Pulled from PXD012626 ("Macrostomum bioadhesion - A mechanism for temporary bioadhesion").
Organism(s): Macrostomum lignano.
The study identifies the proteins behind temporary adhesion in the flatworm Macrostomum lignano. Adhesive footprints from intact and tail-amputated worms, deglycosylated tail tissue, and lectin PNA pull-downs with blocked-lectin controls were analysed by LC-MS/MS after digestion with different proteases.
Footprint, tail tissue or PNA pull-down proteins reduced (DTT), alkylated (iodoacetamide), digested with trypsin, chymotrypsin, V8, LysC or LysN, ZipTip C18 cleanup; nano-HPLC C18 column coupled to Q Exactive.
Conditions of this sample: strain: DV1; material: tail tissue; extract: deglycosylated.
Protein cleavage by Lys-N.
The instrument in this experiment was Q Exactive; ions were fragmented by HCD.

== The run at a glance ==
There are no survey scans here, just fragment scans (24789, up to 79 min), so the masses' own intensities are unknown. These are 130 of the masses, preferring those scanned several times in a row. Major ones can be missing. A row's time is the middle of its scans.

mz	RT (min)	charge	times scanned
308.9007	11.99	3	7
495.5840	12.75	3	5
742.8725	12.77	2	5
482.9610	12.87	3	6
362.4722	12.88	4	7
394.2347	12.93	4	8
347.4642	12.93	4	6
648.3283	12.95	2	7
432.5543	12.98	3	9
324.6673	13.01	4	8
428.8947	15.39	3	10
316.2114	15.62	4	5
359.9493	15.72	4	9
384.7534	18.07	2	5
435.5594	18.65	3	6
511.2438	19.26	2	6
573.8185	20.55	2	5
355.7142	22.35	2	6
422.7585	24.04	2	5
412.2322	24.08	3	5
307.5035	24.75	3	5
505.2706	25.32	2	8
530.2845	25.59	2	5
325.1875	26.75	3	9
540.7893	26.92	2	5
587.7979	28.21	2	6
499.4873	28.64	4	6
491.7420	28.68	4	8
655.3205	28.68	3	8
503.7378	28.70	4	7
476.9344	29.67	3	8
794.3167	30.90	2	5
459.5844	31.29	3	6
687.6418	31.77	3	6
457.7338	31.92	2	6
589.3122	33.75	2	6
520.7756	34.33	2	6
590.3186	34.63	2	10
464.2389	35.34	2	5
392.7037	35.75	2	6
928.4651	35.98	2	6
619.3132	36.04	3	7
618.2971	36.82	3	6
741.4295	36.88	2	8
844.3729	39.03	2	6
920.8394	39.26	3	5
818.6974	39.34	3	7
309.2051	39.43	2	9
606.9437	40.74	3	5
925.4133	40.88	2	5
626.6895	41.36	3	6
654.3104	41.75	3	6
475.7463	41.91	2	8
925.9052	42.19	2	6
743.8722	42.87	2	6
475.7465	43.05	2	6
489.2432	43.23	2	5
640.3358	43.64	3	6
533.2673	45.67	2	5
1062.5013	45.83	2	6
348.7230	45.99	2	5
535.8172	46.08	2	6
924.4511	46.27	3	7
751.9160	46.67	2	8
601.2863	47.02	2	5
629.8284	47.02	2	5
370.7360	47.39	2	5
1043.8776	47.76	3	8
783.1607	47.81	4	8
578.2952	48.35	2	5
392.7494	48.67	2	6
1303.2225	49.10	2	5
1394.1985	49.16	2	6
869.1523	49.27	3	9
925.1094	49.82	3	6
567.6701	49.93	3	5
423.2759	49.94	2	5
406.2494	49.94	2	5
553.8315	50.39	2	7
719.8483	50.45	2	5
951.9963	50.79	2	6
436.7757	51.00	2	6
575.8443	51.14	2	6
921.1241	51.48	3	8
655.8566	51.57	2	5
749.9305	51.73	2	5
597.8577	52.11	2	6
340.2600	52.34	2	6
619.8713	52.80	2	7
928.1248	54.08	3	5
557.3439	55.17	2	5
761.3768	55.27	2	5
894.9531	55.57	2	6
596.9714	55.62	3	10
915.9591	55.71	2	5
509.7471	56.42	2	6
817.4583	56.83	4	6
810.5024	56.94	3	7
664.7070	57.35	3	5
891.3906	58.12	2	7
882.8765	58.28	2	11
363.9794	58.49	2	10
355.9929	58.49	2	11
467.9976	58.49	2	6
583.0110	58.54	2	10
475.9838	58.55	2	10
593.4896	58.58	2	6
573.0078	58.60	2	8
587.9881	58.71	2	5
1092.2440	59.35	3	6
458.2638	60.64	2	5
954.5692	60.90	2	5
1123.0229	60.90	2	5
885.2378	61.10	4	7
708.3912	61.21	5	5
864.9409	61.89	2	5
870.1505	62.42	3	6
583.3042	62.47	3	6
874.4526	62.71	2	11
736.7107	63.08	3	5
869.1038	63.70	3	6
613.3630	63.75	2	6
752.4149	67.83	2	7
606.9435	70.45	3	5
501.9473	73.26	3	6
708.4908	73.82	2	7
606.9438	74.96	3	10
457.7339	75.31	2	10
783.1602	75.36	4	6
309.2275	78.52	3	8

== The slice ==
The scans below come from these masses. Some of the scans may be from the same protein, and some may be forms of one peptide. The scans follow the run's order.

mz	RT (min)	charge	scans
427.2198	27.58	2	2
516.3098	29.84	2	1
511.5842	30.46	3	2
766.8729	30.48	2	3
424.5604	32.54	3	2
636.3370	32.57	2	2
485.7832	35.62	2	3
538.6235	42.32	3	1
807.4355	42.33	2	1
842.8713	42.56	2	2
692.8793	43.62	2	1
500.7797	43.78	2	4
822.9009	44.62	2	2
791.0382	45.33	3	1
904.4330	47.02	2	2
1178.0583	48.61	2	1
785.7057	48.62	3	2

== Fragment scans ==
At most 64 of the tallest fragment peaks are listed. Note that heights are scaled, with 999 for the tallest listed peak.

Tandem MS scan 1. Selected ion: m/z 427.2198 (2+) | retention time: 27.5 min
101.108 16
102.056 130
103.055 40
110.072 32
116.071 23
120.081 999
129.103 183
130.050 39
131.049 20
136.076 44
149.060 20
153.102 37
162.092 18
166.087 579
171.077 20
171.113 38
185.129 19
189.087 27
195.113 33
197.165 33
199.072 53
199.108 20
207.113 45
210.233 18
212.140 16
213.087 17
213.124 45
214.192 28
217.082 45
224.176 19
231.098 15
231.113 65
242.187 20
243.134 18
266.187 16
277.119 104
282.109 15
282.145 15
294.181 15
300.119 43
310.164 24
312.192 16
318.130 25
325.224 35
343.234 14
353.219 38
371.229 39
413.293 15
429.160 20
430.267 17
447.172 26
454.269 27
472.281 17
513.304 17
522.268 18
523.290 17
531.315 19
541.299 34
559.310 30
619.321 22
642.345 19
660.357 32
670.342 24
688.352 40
Candidate: KIETSEF 99%
Fragment assignments:
ion	m/z
y1 +F	166.087
b2 +KI	242.187
b3 +E	371.229
b4 +T	472.281
b5 +S	559.310
b6 +E	688.352
y2-18	277.119
b2-18	224.176
b3-18	353.219
b4-18	454.269
b5-18	541.299
b6-18	670.342
a1	101.108
a2	214.192
a3	343.234
a5	531.315
a6	660.357
int(TS-18)	171.077
int(TS)	189.087
int(SE-18)	199.072
int(ET-18)	213.087
int(SE)	217.082
int(ET)	231.098
int(IE)	243.134
int(ETS-18)	300.119
int(ETS)	318.130
int(ETSE)	447.172
imm. E	102.056
imm. F	120.081

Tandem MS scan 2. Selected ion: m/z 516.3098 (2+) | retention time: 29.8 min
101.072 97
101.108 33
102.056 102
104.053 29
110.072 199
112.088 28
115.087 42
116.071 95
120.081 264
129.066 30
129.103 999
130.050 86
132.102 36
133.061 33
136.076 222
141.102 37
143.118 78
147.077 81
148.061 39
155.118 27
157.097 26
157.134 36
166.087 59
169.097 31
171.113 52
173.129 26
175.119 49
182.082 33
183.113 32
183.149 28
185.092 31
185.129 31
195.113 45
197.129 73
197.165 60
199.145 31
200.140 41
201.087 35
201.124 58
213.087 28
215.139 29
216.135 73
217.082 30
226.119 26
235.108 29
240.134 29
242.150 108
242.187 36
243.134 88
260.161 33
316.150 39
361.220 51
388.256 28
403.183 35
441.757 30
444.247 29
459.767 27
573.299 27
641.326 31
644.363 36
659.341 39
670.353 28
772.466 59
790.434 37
Candidate: KLSDLSKQI 90%
Fragment assignments:
ion	m/z
y1 +I	132.102
y2 +Q	260.161
y3 +K	388.256
y7	790.434
b2 +KL	242.187
b4 +SD	444.247
b6 +LS	644.363
y2-18	242.150
y2-17	243.134
b8-18^2	441.757
a1	101.108
imm. Q	101.072

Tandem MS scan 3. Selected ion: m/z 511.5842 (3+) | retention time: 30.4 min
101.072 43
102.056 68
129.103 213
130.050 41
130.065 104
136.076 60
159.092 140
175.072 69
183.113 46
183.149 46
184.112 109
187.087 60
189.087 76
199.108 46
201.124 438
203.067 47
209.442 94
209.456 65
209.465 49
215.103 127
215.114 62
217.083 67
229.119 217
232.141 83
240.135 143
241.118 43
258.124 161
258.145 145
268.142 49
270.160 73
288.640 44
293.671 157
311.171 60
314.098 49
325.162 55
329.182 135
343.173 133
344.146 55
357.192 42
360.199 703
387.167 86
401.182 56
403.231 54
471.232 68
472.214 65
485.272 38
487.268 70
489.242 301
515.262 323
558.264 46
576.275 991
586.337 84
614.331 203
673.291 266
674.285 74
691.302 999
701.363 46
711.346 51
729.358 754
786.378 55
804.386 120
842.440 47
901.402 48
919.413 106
Candidate: KEAWVDIDSEQRG 99%
Fragment assignments:
ion	m/z
y2 +RG	232.141
y3 +Q	360.199
y4 +E	489.242
y5 +S	576.275
y5^2	288.640
y6 +D	691.302
y7 +I	804.386
y8 +D	919.413
b2 +KE	258.145
b3 +A	329.182
b4 +W	515.262
b5 +V	614.331
b6 +D	729.358
b7 +I	842.440
y2-17	215.114
y3-17	343.173
y4-18	471.232
y4-17	472.214
y5-18	558.264
y6-18	673.291
y7-18	786.378
y8-18	901.402
b2-18	240.135
b2-17	241.118
b3-18	311.171
b6-18	711.346
a4	487.268
a5	586.337
a6	701.363
int(DS-28)	175.072
int(SE-28)	189.087
int(DI-28)	201.124
int(DS)	203.067
int(VD)	215.103
int(SE)	217.083
int(DI)	229.119
int(AW)	258.124
int(DID)	344.146
int(AWV)	357.192
int(EAW)	387.167
int(WVD)	401.182
imm. Q	101.072
imm. E	102.056
imm. W	159.092

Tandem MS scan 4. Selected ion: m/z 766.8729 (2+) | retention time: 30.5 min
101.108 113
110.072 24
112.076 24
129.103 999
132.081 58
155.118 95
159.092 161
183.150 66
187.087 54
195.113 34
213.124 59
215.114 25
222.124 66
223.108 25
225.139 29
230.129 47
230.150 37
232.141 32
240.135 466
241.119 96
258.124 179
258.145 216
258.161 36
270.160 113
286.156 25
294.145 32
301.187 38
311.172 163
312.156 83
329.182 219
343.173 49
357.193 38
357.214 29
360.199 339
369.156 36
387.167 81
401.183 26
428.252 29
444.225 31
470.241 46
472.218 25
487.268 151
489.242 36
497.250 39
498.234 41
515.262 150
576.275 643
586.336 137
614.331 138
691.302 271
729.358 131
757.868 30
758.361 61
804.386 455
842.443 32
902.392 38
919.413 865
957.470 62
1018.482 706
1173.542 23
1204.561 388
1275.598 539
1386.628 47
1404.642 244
Same neutral mass as scan 3, at another charge and at about the same time. The peaks in common include scan 3's b7, y2, y3, y4, y5, y6, y7 and y8.
Candidate: KEAWVDIDSEQRG 99%
Fragment assignments:
ion	m/z
y2 +RG	232.141
y3 +Q	360.199
y4 +E	489.242
y5 +S	576.275
y6 +D	691.302
y7 +I	804.386
y8 +D	919.413
y9 +V	1018.482
y10 +W	1204.561
y11 +A	1275.598
y12 +E	1404.642
b2 +KE	258.145
b3 +A	329.182
b4 +W	515.262
b5 +V	614.331
b6 +D	729.358
b7 +I	842.443
b8 +D	957.470
b10 +SE	1173.542
y2-17	215.114
y3-17	343.173
y4-17	472.218
y8-17	902.392
y12-18	1386.628
b2-18	240.135
b2-17	241.119
b3-18	311.172
b3-17	312.156
b4-18	497.250
b4-17	498.234
a1	101.108
a2	230.150
a3	301.187
a4	487.268
a5	586.336
p-18^2	757.868
p-17^2	758.361
int(AW-28)	230.129
int(AW)	258.124
int(WV-28)	258.161
int(WV)	286.156
int(AWV)	357.193
int(EAW-18)	369.156
int(EAW)	387.167
int(WVD)	401.183
imm. W	159.092

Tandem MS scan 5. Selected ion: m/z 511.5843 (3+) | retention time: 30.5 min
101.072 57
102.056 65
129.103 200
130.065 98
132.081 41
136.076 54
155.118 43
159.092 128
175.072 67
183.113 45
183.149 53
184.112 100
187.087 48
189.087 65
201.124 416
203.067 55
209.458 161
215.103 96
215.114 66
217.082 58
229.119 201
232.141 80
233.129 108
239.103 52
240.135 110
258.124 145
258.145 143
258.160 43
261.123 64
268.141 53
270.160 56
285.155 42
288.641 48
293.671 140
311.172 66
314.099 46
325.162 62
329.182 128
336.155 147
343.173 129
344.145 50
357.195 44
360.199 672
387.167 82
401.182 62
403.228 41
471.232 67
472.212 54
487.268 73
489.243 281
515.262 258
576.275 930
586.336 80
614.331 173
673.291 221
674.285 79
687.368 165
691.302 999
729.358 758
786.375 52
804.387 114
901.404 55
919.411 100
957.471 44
The same neutral mass as scan 4, in a different charge state and at about the same time. The peaks in common include scan 4's b8, y2, y3, y4, y5, y6, y7 and y8.
Candidate: KEAWVDIDSEQRG 99%
Fragment assignments:
ion	m/z
y2 +RG	232.141
y3 +Q	360.199
y4 +E	489.243
y5 +S	576.275
y5^2	288.641
y6 +D	691.302
y7 +I	804.387
y8 +D	919.411
b2 +KE	258.145
b3 +A	329.182
b4 +W	515.262
b5 +V	614.331
b6 +D	729.358
b8 +ID	957.471
y2-17	215.114
y3-17	343.173
y4-18	471.232
y4-17	472.212
y6-18	673.291
y7-18	786.375
y8-18	901.404
b2-18	240.135
b3-18	311.172
a4	487.268
a5	586.336
int(DS-28)	175.072
int(SE-28)	189.087
int(DI-28)	201.124
int(DS)	203.067
int(VD)	215.103
int(SE)	217.082
int(DI)	229.119
int(AW)	258.124
int(DID)	344.145
int(AWV)	357.195
int(EAW)	387.167
int(WVD)	401.182
imm. Q	101.072
imm. E	102.056
imm. W	159.092

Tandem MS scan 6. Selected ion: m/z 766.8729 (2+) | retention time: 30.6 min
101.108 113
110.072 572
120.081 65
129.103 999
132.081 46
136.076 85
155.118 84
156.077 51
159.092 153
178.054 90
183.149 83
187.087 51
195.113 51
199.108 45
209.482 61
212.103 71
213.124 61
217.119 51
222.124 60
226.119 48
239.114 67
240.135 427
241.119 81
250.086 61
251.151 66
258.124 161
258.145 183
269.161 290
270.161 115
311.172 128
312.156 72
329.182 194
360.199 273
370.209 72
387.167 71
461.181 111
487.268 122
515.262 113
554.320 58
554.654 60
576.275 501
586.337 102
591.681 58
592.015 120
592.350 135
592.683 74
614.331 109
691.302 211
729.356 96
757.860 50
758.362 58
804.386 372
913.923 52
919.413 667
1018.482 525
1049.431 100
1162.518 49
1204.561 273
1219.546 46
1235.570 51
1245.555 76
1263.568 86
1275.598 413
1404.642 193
Same precursor as scan 4 and at about the same time. The peaks in common include that scan's y5, y6, y7, y8, y9, y10, y11 and y12.
Candidate: KEAWVDIDSEQRG 99%
Fragment assignments:
ion	m/z
y3 +QRG	360.199
y5 +SE	576.275
y6 +D	691.302
y7 +I	804.386
y8 +D	919.413
y9 +V	1018.482
y10 +W	1204.561
y11 +A	1275.598
y12 +E	1404.642
b2 +KE	258.145
b3 +A	329.182
b4 +W	515.262
b5 +V	614.331
b6 +D	729.356
b2-18	240.135
b2-17	241.119
b3-18	311.172
b3-17	312.156
a1	101.108
a4	487.268
a5	586.337
p-18^2	757.860
p-17^2	758.362
int(AW)	258.124
int(EAW)	387.167
imm. W	159.092

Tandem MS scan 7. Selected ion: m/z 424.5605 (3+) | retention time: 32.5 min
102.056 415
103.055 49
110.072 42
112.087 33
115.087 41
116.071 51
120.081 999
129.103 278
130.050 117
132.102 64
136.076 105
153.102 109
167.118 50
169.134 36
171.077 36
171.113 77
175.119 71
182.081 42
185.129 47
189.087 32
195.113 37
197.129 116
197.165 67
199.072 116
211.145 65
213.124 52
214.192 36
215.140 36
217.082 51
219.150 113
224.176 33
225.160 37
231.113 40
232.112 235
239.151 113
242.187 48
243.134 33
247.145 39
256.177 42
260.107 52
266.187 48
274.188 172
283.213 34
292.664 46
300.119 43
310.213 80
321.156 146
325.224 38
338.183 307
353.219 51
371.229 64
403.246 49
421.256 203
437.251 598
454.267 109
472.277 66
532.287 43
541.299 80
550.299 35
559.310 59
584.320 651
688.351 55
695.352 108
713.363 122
Against scan 1, this peptide measures about 418.23 Da heavier. The peaks in common include that scan's b2, b3, b4, b5 and b6. Moved by the same mass: that scan's y1 to 584.320 (y4 here).
Candidate: KIETSEFVRY 99%
Fragment assignments:
ion	m/z
y1 +Y	182.081
y2 +R	338.183
y3 +V	437.251
y4 +F	584.320
y4^2	292.664
y5 +E	713.363
b2 +KI	242.187
b3 +E	371.229
b4 +T	472.277
b5 +S	559.310
b6 +E	688.351
y2-17	321.156
y5-18	695.352
b2-18	224.176
b2-17	225.160
b3-18	353.219
b4-18	454.267
b5-18	541.299
a2	214.192
int(TS-18)	171.077
int(TS)	189.087
int(SE-18)	199.072
int(IE-28)	215.140
int(SE)	217.082
int(FV-28)	219.150
int(IE)	243.134
int(FV)	247.145
int(VR)	256.177
int(FVR)	403.246
int(EFVR)	532.287
imm. E	102.056
imm. R-17	112.087
imm. F	120.081
imm. Y	136.076

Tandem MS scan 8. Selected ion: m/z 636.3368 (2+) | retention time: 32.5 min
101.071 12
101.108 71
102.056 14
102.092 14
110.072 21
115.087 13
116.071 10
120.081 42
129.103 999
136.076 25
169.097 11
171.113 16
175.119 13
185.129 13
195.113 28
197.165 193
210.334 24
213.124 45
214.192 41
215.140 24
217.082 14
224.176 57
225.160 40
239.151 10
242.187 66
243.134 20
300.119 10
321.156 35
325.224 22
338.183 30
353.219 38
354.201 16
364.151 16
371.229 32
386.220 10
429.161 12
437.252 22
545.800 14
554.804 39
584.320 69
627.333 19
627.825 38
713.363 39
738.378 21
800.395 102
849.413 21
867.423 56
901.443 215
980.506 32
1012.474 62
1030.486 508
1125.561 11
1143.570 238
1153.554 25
Same neutral mass as scan 7, at another charge and at about the same time. The peaks in common include scan 7's b2, b3, y2, y3, y4 and y5.
Candidate: KIETSEFVRY 99%
Fragment assignments:
ion	m/z
y2 +RY	338.183
y3 +V	437.252
y4 +F	584.320
y5 +E	713.363
y6 +S	800.395
y7 +T	901.443
y8 +E	1030.486
y9 +I	1143.570
b2 +KI	242.187
b3 +E	371.229
b9^2	545.800
y2-17	321.156
y8-18	1012.474
y9-18	1125.561
b2-18	224.176
b2-17	225.160
b3-18	353.219
b3-17	354.201
a1	101.108
a2	214.192
p-18^2	627.333
p-17^2	627.825
int(IE-28)	215.140
int(SE)	217.082
int(IE)	243.134
int(SEF)	364.151
imm. E	102.056
imm. F	120.081
imm. Y	136.076

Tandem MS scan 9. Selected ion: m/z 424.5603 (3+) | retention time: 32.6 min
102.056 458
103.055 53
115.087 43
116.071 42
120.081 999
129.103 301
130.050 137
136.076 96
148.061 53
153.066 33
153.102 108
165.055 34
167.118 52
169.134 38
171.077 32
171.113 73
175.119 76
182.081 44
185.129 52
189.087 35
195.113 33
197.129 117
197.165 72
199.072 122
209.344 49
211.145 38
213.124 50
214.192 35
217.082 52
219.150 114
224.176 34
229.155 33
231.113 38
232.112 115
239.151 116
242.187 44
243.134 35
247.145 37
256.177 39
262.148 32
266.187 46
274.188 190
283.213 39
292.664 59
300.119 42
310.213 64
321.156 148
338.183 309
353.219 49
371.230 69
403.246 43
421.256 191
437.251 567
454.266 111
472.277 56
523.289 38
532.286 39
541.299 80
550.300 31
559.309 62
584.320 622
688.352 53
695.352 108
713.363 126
The same neutral mass as scan 8, in a different charge state and at about the same time. The peaks in common include scan 8's b2, b3, y2, y3, y4 and y5.
Candidate: KIETSEFVRY 99%
Fragment assignments:
ion	m/z
y1 +Y	182.081
y2 +R	338.183
y3 +V	437.251
y4 +F	584.320
y4^2	292.664
y5 +E	713.363
b2 +KI	242.187
b3 +E	371.230
b4 +T	472.277
b5 +S	559.309
b6 +E	688.352
y2-17	321.156
y5-18	695.352
b2-18	224.176
b3-18	353.219
b4-18	454.266
b5-18	541.299
a2	214.192
int(TS-18)	171.077
int(TS)	189.087
int(SE-18)	199.072
int(SE)	217.082
int(FV-28)	219.150
int(IE)	243.134
int(FV)	247.145
int(VR)	256.177
int(FVR)	403.246
int(EFVR)	532.286
imm. E	102.056
imm. F	120.081
imm. Y	136.076

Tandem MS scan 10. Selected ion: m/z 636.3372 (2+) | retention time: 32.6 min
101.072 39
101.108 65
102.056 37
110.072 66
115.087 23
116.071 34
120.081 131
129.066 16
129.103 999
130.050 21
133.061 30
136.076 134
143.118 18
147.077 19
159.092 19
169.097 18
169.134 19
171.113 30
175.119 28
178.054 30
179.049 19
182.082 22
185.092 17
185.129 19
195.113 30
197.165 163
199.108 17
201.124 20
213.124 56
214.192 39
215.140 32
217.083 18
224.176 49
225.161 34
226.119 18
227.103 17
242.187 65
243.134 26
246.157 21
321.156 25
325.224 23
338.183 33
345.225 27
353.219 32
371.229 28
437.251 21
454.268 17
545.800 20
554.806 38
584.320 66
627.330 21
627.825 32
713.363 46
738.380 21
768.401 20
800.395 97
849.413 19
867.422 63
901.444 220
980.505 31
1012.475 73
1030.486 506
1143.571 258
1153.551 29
The same neutral mass as scan 7, in a different charge state and at about the same time. Shared peaks include that scan's b2, b3, y1, y2, y3, y4 and y5.
Candidate: KIETSEFVRY 99%
Fragment assignments:
ion	m/z
y1 +Y	182.082
y2 +R	338.183
y3 +V	437.251
y4 +F	584.320
y5 +E	713.363
y6 +S	800.395
y7 +T	901.444
y8 +E	1030.486
y9 +I	1143.571
b2 +KI	242.187
b3 +E	371.229
b9^2	545.800
y2-17	321.156
y8-18	1012.475
b2-18	224.176
b2-17	225.161
b3-18	353.219
b4-18	454.268
a1	101.108
a2	214.192
p-18^2	627.330
p-17^2	627.825
int(IE-28)	215.140
int(SE)	217.083
int(IE)	243.134
imm. E	102.056
imm. F	120.081
imm. Y	136.076

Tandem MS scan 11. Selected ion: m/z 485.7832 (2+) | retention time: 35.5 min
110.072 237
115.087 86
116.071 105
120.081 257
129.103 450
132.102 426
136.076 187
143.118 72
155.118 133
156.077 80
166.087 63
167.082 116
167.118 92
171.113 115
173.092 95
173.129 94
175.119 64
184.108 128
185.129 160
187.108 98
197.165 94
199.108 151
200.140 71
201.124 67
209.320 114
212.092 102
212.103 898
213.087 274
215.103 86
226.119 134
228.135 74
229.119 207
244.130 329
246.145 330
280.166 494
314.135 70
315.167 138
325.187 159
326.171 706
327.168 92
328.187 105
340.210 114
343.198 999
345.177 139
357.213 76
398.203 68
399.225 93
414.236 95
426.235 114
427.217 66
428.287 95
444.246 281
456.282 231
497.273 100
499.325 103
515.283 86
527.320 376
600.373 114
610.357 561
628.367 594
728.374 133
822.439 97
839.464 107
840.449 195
Candidate: KDVLATPNL 99%
Fragment assignments:
ion	m/z
y1 +L	132.102
y2 +N	246.145
y4 +TP	444.246
y5 +A	515.283
b2 +KD	244.130
b3 +V	343.198
b4 +L	456.282
b5 +A	527.320
b6 +T	628.367
b8 +PN	839.464
y2-18	228.135
y2-17	229.119
y4-18	426.235
y4-17	427.217
y5-18	497.273
b2-18	226.119
b3-18	325.187
b3-17	326.171
b6-18	610.357
b8-17	822.439
a4	428.287
a5	499.325
a6	600.373
int(TP-28)	171.113
int(AT)	173.092
int(PN-28)	184.108
int(LA)	185.129
int(DV-28)	187.108
int(TP)	199.108
int(PN)	212.103
int(DV)	215.103
int(DVL)	328.187
int(DVLA)	399.225

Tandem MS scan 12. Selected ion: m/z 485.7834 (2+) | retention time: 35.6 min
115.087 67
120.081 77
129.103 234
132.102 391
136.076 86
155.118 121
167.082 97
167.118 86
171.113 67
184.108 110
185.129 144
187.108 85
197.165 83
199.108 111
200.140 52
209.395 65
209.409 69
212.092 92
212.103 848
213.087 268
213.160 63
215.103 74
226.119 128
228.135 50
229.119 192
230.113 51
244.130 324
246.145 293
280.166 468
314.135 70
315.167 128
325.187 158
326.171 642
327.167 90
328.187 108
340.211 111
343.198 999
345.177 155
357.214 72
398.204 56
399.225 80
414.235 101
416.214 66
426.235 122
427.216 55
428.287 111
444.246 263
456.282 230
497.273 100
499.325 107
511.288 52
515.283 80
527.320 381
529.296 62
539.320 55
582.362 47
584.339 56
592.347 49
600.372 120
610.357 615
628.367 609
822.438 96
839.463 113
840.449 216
The same precursor as scan 11 and at about the same time. The peaks in common include that scan's b4, b5, b6, b8, y1, y2, y4 and y5.
Candidate: KDVLATPNL 99%
Fragment assignments:
ion	m/z
y1 +L	132.102
y2 +N	246.145
y4 +TP	444.246
y5 +A	515.283
b2 +KD	244.130
b3 +V	343.198
b4 +L	456.282
b5 +A	527.320
b6 +T	628.367
b8 +PN	839.463
y2-18	228.135
y2-17	229.119
y4-18	426.235
y4-17	427.216
y5-18	497.273
b2-18	226.119
b3-18	325.187
b3-17	326.171
b6-18	610.357
b8-17	822.438
a4	428.287
a5	499.325
a6	600.372
int(TP-28)	171.113
int(PN-28)	184.108
int(LA)	185.129
int(DV-28)	187.108
int(TP)	199.108
int(PN)	212.103
int(VL)	213.160
int(DV)	215.103
int(DVL)	328.187
int(DVLA)	399.225

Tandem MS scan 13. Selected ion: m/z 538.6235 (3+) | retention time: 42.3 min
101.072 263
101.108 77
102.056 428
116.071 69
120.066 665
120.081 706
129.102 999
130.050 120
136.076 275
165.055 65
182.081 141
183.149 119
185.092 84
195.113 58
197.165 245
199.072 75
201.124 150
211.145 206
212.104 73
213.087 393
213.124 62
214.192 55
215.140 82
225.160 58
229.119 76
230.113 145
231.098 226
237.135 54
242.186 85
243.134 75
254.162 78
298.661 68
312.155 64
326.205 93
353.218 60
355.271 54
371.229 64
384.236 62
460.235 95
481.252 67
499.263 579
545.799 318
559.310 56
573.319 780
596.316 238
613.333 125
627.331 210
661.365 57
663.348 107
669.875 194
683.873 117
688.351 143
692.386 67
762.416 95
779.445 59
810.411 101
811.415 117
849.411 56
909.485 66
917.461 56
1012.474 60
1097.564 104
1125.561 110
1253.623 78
Against scan 10, this peptide measures about 342.19 Da heavier. Recurring here: scan 10's b2, b3 and b9^2. Moved by the same mass: that scan's y3 to 779.445 (y6 here).
Candidate: KIETSEFVRYLQT 99%
Fragment assignments:
ion	m/z
y1 +T	120.066
y6	779.445
b2 +KI	242.186
b3 +E	371.229
b5 +TS	559.310
b6 +E	688.351
b9^2 +FVR	545.799
b10^2 +Y	627.331
b11^2 +L	683.873
y1-18	102.056
y2-18	230.113
y2-17	231.098
y5-17	663.348
y6-17	762.416
y7-17	909.485
y9-17	1125.561
b2-17	225.160
b3-18	353.218
b8-17	917.461
a1	101.108
a2	214.192
imm. Q	101.072
imm. F	120.081
imm. Y	136.076

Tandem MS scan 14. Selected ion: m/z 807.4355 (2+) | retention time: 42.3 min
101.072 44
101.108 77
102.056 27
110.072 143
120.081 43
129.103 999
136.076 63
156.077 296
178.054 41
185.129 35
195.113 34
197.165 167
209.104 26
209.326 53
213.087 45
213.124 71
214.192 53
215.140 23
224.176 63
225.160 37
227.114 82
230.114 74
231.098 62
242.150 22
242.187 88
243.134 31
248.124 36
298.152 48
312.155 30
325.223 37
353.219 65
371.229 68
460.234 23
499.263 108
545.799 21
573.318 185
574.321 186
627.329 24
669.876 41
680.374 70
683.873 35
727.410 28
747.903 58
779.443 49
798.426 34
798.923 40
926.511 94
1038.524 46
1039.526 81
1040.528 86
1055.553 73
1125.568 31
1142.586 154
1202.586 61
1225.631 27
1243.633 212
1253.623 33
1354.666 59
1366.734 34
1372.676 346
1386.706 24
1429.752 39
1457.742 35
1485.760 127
The same neutral mass as scan 13, in a different charge state and at about the same time. Shared peaks include scan 13's b2, b3, b9^2, b10^2, b11^2 and y6.
Candidate: KIETSEFVRYLQT 99%
Fragment assignments:
ion	m/z
y2 +QT	248.124
y5 +RYL	680.374
y6 +V	779.443
y7 +F	926.511
y8 +E	1055.553
y9 +S	1142.586
y10 +T	1243.633
y11 +E	1372.676
y12 +I	1485.760
b2 +KI	242.187
b3 +E	371.229
b9^2	545.799
b10^2 +Y	627.329
b11 +L	1366.734
b11^2	683.873
b12^2 +Q	747.903
y1-18	102.056
y2-18	230.114
y2-17	231.098
y8-17	1038.524
y9-17	1125.568
y10-18	1225.631
y11-18	1354.666
b2-18	224.176
b2-17	225.160
b3-18	353.219
a1	101.108
a2	214.192
p-18^2	798.426
p-17^2	798.923
int(IE-28)	215.140
int(LQ)	242.150
int(IE)	243.134
imm. Q	101.072
imm. F	120.081
imm. Y	136.076

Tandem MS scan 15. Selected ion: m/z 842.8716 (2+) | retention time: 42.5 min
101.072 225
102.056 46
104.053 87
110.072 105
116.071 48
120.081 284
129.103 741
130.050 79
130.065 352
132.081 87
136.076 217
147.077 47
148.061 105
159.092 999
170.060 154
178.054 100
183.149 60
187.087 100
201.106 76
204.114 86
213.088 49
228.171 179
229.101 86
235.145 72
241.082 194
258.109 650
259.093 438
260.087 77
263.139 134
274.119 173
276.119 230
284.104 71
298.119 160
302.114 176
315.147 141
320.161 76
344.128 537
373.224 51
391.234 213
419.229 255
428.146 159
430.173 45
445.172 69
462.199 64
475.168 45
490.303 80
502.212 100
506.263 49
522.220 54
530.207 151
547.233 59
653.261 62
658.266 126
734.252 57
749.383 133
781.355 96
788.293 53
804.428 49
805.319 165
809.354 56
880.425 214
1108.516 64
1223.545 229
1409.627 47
Candidate: VKYVSGDMPMDWQE 99%
Fragment assignments:
ion	m/z
y1 +E	148.061
y2 +Q	276.119
y3 +W	462.199
y6 +PMD	805.319
b2 +VK	228.171
b3 +Y	391.234
b4 +V	490.303
b7 +SGD	749.383
b8 +M	880.425
b10 +PM	1108.516
b11 +D	1223.545
b12 +W	1409.627
y1-18	130.050
y2-18	258.109
y2-17	259.093
y3-17	445.172
y6-17	788.293
b3-18	373.224
int(MP-28)	201.106
int(MP)	229.101
int(YV-28)	235.145
int(SGD)	260.087
int(YV)	263.139
int(DW-28)	274.119
int(DW)	302.114
int(WQ)	315.147
int(DMP)	344.128
int(DWQ)	430.173
int(DMPM)	475.168
int(PMDW)	530.207
int(PMDWQ)	658.266
imm. Q	101.072
imm. E	102.056
imm. M	104.053
imm. Y	136.076
imm. W	159.092

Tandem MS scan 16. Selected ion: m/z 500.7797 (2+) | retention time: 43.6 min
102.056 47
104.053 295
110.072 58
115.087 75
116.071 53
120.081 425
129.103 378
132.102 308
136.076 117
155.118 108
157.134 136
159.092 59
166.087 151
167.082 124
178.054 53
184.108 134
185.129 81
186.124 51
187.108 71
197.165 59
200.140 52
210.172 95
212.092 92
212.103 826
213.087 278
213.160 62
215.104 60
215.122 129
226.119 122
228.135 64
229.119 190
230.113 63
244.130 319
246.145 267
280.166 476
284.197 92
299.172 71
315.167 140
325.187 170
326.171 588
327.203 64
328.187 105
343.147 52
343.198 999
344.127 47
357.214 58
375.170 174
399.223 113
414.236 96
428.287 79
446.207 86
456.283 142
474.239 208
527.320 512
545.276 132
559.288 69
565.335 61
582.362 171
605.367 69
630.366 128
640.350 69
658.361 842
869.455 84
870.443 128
Candidate: KDVLAMPNL 99%
Fragment assignments:
ion	m/z
y1 +L	132.102
y2 +N	246.145
y4 +MP	474.239
y5 +A	545.276
b2 +KD	244.130
b3 +V	343.198
b4 +L	456.283
b5 +A	527.320
b6 +M	658.361
b8 +PN	869.455
y2-18	228.135
y2-17	229.119
b2-18	226.119
b3-18	325.187
b3-17	326.171
b6-18	640.350
a4	428.287
a6	630.366
int(LA-28)	157.134
int(PN-28)	184.108
int(LA)	185.129
int(DV-28)	187.108
int(PN)	212.103
int(VL)	213.160
int(DV)	215.104
int(VLA)	284.197
int(DVL)	328.187
int(DVLA)	399.223
imm. M	104.053

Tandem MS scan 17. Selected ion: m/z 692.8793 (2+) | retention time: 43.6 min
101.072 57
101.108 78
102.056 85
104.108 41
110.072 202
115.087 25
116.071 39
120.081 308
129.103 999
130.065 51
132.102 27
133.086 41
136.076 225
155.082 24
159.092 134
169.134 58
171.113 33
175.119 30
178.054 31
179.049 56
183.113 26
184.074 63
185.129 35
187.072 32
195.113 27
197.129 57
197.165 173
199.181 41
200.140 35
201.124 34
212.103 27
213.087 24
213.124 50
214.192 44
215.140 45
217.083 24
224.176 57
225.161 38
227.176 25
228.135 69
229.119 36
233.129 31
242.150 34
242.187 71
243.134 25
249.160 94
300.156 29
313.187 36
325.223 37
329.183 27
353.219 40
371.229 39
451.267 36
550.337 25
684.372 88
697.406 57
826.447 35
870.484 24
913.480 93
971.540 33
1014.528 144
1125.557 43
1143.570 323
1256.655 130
Relative to scan 10, this peptide measures about 113.08 Da heavier. Shared peaks include that scan's b2 and b3. Moved by the same mass: that scan's y2 to 451.267 (y3 here), y3 to 550.337 (y4 here), y4 to 697.406 (y5 here), y5 to 826.447 (y6 here), y6 to 913.480 (y7 here).
Candidate: KIETSEFVRYL 99%
Fragment assignments:
ion	m/z
y1 +L	132.102
y3 +RY	451.267
y4 +V	550.337
y5 +F	697.406
y6 +E	826.447
y7 +S	913.480
y8 +T	1014.528
y9 +E	1143.570
y10 +I	1256.655
b2 +KI	242.187
b3 +E	371.229
y9-18	1125.557
b2-18	224.176
b2-17	225.161
b3-18	353.219
a1	101.108
a2	214.192
p-17^2	684.372
imm. E	102.056
imm. F	120.081
imm. Y	136.076

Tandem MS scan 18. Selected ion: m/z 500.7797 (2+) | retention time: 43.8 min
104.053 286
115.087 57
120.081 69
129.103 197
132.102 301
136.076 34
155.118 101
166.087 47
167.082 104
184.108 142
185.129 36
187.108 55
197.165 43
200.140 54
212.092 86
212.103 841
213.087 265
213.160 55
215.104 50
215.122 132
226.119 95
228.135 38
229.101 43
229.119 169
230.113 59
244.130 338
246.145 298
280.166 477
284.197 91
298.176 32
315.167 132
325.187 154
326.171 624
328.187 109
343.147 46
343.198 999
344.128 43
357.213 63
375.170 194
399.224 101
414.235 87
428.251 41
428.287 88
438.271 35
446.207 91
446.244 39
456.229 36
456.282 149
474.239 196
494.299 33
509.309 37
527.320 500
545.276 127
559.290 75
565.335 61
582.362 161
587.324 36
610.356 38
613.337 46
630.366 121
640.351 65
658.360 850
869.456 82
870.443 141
The same precursor as scan 16 and at about the same time. Shared peaks include that scan's b4, b5, b6, b8, y1, y2, y4 and y5.
Candidate: KDVLAMPNL 99%
Fragment assignments:
ion	m/z
y1 +L	132.102
y2 +N	246.145
y4 +MP	474.239
y5 +A	545.276
b2 +KD	244.130
b3 +V	343.198
b4 +L	456.282
b5 +A	527.320
b6 +M	658.360
b8 +PN	869.456
y2-18	228.135
y2-17	229.119
y4-18	456.229
b2-18	226.119
b3-18	325.187
b3-17	326.171
b4-18	438.271
b5-18	509.309
b6-18	640.351
a4	428.287
a6	630.366
int(PN-28)	184.108
int(LA)	185.129
int(DV-28)	187.108
int(PN)	212.103
int(VL)	213.160
int(DV)	215.104
int(MP)	229.101
int(VLA)	284.197
int(DVL)	328.187
int(DVLA)	399.224
imm. M	104.053

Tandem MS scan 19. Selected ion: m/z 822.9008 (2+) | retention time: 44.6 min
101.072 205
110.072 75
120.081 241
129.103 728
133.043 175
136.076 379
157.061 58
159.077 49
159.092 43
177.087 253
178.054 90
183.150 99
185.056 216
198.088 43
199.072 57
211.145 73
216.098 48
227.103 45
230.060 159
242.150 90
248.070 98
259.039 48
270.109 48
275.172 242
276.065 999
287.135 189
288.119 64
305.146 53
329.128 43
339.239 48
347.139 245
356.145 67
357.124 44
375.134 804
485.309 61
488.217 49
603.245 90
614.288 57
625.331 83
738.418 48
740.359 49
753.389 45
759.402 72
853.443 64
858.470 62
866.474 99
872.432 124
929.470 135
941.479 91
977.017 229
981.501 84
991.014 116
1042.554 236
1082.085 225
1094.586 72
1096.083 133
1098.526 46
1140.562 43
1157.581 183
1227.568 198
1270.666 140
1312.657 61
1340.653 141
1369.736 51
Candidate: C[+57.0215]DVLDIRPEELQSA 99%
Fragment assignments:
ion	m/z
y2 +SA	177.087
y3 +Q	305.146
y8	929.470
y9 +I	1042.554
y10 +D	1157.581
y11 +L	1270.666
y12 +V	1369.736
b2 +C[+57.0215]D	276.065
b3 +V	375.134
b4 +L	488.217
b5 +D	603.245
b7 +IR	872.432
b9 +PE	1098.526
b10 +E	1227.568
b10^2	614.288
b11 +L	1340.653
y2-18	159.077
y3-18	287.135
y3-17	288.119
y10-17	1140.562
b3-18	357.124
a1	133.043
a2	248.070
a3	347.139
a11	1312.657
int(QS-18)	198.088
int(QS)	216.098
int(PE)	227.103
int(LQ)	242.150
int(PEE)	356.145
imm. Q	101.072

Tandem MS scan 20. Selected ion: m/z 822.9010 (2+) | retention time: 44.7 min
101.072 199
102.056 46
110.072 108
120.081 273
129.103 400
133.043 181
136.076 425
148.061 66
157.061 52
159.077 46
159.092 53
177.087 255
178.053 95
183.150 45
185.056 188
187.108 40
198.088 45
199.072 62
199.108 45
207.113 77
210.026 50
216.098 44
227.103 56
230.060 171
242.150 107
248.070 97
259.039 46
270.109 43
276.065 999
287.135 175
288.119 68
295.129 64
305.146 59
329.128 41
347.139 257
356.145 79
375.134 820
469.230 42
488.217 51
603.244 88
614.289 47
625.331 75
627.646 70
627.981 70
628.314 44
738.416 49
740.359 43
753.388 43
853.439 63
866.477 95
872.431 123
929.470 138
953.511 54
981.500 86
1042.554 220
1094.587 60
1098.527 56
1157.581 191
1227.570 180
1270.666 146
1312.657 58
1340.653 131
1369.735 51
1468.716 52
The same precursor as scan 19 and at about the same time. The peaks in common include that scan's b11, y2, y3, y8, y9, y10, y11 and y12.
Candidate: C[+57.0215]DVLDIRPEELQSA 99%
Fragment assignments:
ion	m/z
y2 +SA	177.087
y3 +Q	305.146
y8	929.470
y9 +I	1042.554
y10 +D	1157.581
y11 +L	1270.666
y12 +V	1369.735
b2 +C[+57.0215]D	276.065
b3 +V	375.134
b4 +L	488.217
b5 +D	603.244
b7 +IR	872.431
b9 +PE	1098.527
b10 +E	1227.570
b10^2	614.289
b11 +L	1340.653
b12 +Q	1468.716
y2-18	159.077
y3-18	287.135
y3-17	288.119
a1	133.043
a2	248.070
a3	347.139
a11	1312.657
int(QS-18)	198.088
int(PE-28)	199.108
int(QS)	216.098
int(PE)	227.103
int(LQ)	242.150
int(PEE)	356.145
int(PEEL)	469.230
imm. Q	101.072
imm. E	102.056

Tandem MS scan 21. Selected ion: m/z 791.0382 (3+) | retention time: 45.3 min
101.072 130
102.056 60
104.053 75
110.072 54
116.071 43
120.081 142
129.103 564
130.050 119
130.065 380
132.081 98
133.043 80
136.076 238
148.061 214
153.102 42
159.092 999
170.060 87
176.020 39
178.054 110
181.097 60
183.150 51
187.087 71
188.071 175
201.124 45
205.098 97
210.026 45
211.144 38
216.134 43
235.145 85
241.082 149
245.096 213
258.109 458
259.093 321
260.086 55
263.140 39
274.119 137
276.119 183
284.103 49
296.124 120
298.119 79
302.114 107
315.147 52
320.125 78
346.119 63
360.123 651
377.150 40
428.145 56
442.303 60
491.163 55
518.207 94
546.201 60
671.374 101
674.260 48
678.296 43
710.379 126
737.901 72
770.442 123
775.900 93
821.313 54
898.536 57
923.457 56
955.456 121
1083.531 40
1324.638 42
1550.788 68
Candidate: KSLLNDVKYVSGDMPM[+15.9949]DWQE 98%
Fragment assignments:
ion	m/z
y1 +E	148.061
y2 +Q	276.119
y6	821.313
b2 +KS	216.134
b4 +LL	442.303
b6 +ND	671.374
b7 +V	770.442
b8 +K	898.536
b13^2	710.379
b14 +M	1550.788
b14^2	775.900
b17^2 +PM[+15.9949]D	955.456
y1-18	130.050
y2-18	258.109
y2-17	259.093
int(SL)	201.124
int(YV-28)	235.145
int(PM[+15.9949])	245.096
int(SGD)	260.086
int(YV)	263.140
int(DW-28)	274.119
int(DW)	302.114
int(WQ)	315.147
int(PM[+15.9949]D)	360.123
int(DMPM[+15.9949])	491.163
int(PM[+15.9949]DW)	546.201
int(PM[+15.9949]DWQ)	674.260
imm. Q	101.072
imm. E	102.056
imm. M	104.053
imm. Y	136.076
imm. W	159.092

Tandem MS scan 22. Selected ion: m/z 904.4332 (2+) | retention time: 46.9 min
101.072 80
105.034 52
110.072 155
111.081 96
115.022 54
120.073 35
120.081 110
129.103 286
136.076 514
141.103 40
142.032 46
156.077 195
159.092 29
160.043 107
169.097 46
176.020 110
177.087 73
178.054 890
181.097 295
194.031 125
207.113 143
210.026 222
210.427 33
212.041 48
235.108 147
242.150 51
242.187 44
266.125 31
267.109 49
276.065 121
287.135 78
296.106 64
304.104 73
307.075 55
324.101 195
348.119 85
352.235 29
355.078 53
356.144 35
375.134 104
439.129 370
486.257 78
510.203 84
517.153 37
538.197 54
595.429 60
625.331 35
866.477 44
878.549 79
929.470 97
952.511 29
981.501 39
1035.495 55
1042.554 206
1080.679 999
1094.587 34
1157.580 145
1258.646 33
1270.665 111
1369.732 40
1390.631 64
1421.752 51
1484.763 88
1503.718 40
Compared with scan 20, this peptide measures about 163.06 Da heavier. Recurring here: that scan's y2, y8, y9, y10, y11 and y12. Shifted by that mass: scan 20's b2 to 439.129 (b3 here), b3 to 538.197 (b4 here), b7 to 1035.495 (b8 here), b10 to 1390.631 (b11 here), b11 to 1503.718 (b12 here).
Candidate: YC[+57.0215]DVLDIRPEELQSA 99%
Fragment assignments:
ion	m/z
y2 +SA	177.087
y8	929.470
y9 +I	1042.554
y10 +D	1157.580
y11 +L	1270.665
y12 +V	1369.732
y13 +D	1484.763
b2 +YC[+57.0215]	324.101
b3 +D	439.129
b4 +V	538.197
b8	1035.495
b11 +PEE	1390.631
b12 +L	1503.718
y3-18	287.135
a2	296.106
a4	510.203
int(PEE)	356.144
int(C[+57.0215]DV)	375.134
imm. Q	101.072
imm. Y	136.076

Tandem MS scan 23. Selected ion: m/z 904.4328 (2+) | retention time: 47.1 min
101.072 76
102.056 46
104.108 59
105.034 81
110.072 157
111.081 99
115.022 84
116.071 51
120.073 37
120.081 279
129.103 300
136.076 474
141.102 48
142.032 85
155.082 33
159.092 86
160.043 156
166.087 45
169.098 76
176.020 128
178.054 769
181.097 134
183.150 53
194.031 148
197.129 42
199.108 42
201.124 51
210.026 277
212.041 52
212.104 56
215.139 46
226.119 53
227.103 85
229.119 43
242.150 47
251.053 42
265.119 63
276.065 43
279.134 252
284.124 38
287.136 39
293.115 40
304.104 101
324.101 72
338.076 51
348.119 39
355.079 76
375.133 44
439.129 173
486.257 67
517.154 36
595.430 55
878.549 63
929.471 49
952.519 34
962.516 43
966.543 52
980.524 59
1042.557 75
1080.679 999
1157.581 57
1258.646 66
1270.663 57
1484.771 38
Same precursor as scan 22 and at about the same time. Recurring here: that scan's b2, b3, y8, y9, y10, y11 and y13.
Candidate: YC[+57.0215]DVLDIRPEELQSA 90%
Fragment assignments:
ion	m/z
y8	929.471
y9 +I	1042.557
y10 +D	1157.581
y11 +L	1270.663
y13 +DV	1484.771
b2 +YC[+57.0215]	324.101
b3 +D	439.129
y3-18	287.136
imm. Q	101.072
imm. E	102.056
imm. Y	136.076

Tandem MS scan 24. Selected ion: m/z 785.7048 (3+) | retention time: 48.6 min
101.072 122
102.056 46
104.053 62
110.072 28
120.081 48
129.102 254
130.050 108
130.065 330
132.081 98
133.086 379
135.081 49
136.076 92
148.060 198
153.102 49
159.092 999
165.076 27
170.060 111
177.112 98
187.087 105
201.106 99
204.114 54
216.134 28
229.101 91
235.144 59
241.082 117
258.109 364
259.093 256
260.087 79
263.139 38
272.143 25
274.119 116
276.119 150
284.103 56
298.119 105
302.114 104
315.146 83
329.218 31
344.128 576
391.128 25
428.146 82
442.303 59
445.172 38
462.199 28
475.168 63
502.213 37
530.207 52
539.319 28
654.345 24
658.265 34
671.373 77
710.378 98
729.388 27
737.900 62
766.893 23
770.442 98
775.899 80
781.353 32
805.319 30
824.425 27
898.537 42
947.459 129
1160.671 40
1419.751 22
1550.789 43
Compared with scan 21, the neutral mass is about 16.00 Da lighter. Recurring here: scan 21's b6, b7, b8, b13^2, b14, b14^2, y1 and y2. Shifted by that mass, divided by the ion's charge: that scan's b17^2 to 947.459, y6 to 805.319.
Candidate: KSLLNDVKYVSGDMPMDWQE 99%
Fragment assignments:
ion	m/z
y1 +E	148.060
y2 +Q	276.119
y3 +W	462.199
y6 +PMD	805.319
b2 +KS	216.134
b3 +L	329.218
b4 +L	442.303
b6 +ND	671.373
b7 +V	770.442
b8 +K	898.537
b10 +YV	1160.671
b13 +SGD	1419.751
b13^2	710.378
b14 +M	1550.789
b14^2	775.899
b15^2 +P	824.425
b17^2 +MD	947.459
y1-18	130.050
y2-18	258.109
y2-17	259.093
y3-17	445.172
b5-17	539.319
b6-17	654.345
b14-18^2	766.893
int(MP-28)	201.106
int(MP)	229.101
int(YV-28)	235.144
int(SGD)	260.087
int(YV)	263.139
int(DW-28)	274.119
int(DW)	302.114
int(WQ)	315.146
int(DMP)	344.128
int(SGDM)	391.128
int(DMPM)	475.168
int(PMDW)	530.207
int(PMDWQ)	658.265
imm. Q	101.072
imm. E	102.056
imm. M	104.053
imm. Y	136.076
imm. W	159.092

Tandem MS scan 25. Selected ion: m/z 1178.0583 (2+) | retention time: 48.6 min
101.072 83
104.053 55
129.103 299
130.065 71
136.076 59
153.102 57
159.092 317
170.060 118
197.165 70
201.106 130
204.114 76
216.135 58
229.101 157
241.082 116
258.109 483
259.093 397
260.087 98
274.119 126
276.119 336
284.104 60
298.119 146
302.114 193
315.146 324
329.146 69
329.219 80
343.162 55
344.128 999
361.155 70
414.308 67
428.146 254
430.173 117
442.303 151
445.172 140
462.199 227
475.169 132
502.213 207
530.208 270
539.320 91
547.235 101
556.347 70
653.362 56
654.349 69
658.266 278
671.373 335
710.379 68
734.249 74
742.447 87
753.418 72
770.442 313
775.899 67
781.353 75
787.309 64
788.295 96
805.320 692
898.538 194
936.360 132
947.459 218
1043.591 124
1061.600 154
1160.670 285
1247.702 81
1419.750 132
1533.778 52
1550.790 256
Same neutral mass as scan 24, in a different charge state and at about the same time. Shared peaks include scan 24's b13, b13^2, b14, b14^2, b17^2, y2, y3 and y6.
Candidate: KSLLNDVKYVSGDMPMDWQE 99%
Fragment assignments:
ion	m/z
y2 +QE	276.119
y3 +W	462.199
y6 +PMD	805.320
y7 +M	936.360
b2 +KS	216.135
b3 +L	329.219
b4 +L	442.303
b5 +N	556.347
b6 +D	671.373
b7 +V	770.442
b8 +K	898.538
b9 +Y	1061.600
b10 +V	1160.670
b11 +S	1247.702
b13 +GD	1419.750
b13^2	710.379
b14 +M	1550.790
b14^2	775.899
b17^2 +PMD	947.459
y2-18	258.109
y2-17	259.093
y3-17	445.172
y6-18	787.309
y6-17	788.295
b5-17	539.320
b6-18	653.362
b6-17	654.349
b7-17	753.418
b9-18	1043.591
b14-17	1533.778
a4	414.308
a7	742.447
int(MP-28)	201.106
int(MP)	229.101
int(SGD)	260.087
int(DW-28)	274.119
int(DW)	302.114
int(WQ)	315.146
int(NDV)	329.146
int(LND)	343.162
int(DMP)	344.128
int(DWQ)	430.173
int(DMPM)	475.169
int(PMDW)	530.208
int(PMDWQ)	658.266
imm. Q	101.072
imm. M	104.053
imm. Y	136.076
imm. W	159.092

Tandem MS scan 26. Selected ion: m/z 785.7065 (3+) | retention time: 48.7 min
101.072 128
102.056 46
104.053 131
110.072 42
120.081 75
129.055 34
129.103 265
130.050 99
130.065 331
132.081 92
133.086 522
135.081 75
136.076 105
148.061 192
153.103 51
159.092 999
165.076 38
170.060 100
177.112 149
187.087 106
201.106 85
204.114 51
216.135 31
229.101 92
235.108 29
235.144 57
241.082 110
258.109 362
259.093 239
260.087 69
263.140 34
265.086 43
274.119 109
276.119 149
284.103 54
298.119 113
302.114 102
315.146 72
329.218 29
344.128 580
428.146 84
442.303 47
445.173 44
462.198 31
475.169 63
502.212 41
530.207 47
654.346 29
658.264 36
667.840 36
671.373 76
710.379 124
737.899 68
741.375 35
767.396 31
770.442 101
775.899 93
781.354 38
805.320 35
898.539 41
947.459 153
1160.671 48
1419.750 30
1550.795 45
The same neutral mass as scan 25, at another charge and at about the same time. Shared peaks include scan 25's b13, b13^2, b14, b14^2, b17^2, y2, y3 and y6.
Candidate: KSLLNDVKYVSGDMPMDWQE 99%
Fragment assignments:
ion	m/z
y1 +E	148.061
y2 +Q	276.119
y3 +W	462.198
y6 +PMD	805.320
b2 +KS	216.135
b3 +L	329.218
b4 +L	442.303
b6 +ND	671.373
b7 +V	770.442
b8 +K	898.539
b10 +YV	1160.671
b13 +SGD	1419.750
b13^2	710.379
b14 +M	1550.795
b14^2	775.899
b17^2 +PMD	947.459
y1-18	130.050
y2-18	258.109
y2-17	259.093
y3-17	445.173
b6-17	654.346
int(MP-28)	201.106
int(MP)	229.101
int(YV-28)	235.144
int(SGD)	260.087
int(YV)	263.140
int(DW-28)	274.119
int(DW)	302.114
int(WQ)	315.146
int(DMP)	344.128
int(DMPM)	475.169
int(PMDW)	530.207
int(PMDWQ)	658.264
imm. Q	101.072
imm. E	102.056
imm. M	104.053
imm. Y	136.076
imm. W	159.092

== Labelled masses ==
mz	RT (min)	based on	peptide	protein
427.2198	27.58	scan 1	KIETSEF	EF-hand domain-containing protein (A0A267G1X5)
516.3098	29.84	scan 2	KLSDLSKQI	EF-hand domain-containing protein (A0A267G1X5)
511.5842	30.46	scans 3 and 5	KEAWVDIDSEQRG	EF-hand domain-containing protein (A0A267G1X5)
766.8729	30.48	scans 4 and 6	KEAWVDIDSEQRG	EF-hand domain-containing protein (A0A267G1X5)
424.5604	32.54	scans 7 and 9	KIETSEFVRY	EF-hand domain-containing protein (A0A267G1X5)
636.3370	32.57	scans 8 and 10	KIETSEFVRY	EF-hand domain-containing protein (A0A267G1X5)
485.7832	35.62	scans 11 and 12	KDVLATPNL	a variant or close relative of EF-hand domain-containing protein (A0A267G1X5)
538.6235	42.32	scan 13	KIETSEFVRYLQT	EF-hand domain-containing protein (A0A267G1X5)
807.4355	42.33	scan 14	KIETSEFVRYLQT	EF-hand domain-containing protein (A0A267G1X5)
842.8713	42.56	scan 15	VKYVSGDMPMDWQE	EF-hand domain-containing protein (A0A267G1X5)
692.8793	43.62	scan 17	KIETSEFVRYL	EF-hand domain-containing protein (A0A267G1X5)
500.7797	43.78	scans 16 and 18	KDVLAMPNL	EF-hand domain-containing protein (A0A267G1X5)
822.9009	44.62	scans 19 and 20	C[+57.0215]DVLDIRPEELQSA	EF-hand domain-containing protein (A0A267G1X5)
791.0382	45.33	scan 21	KSLLNDVKYVSGDMPM[+15.9949]DWQE	EF-hand domain-containing protein (A0A267G1X5)
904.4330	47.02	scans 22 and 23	YC[+57.0215]DVLDIRPEELQSA	EF-hand domain-containing protein (A0A267G1X5)
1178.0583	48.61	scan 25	KSLLNDVKYVSGDMPMDWQE	EF-hand domain-containing protein (A0A267G1X5)
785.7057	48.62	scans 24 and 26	KSLLNDVKYVSGDMPMDWQE	EF-hand domain-containing protein (A0A267G1X5)

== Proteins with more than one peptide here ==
- Scans 1, 2, 3, 4, 5, 6, 7, 8, 9, 10, 11, 12, 13, 14, 15, 16, 17, 18, 19, 20, 21, 22, 23, 24, 25 and 26: 12 peptides of EF-hand domain-containing protein (BOX15_Mlig028972g2, A0A267G1X5) or of its close relatives.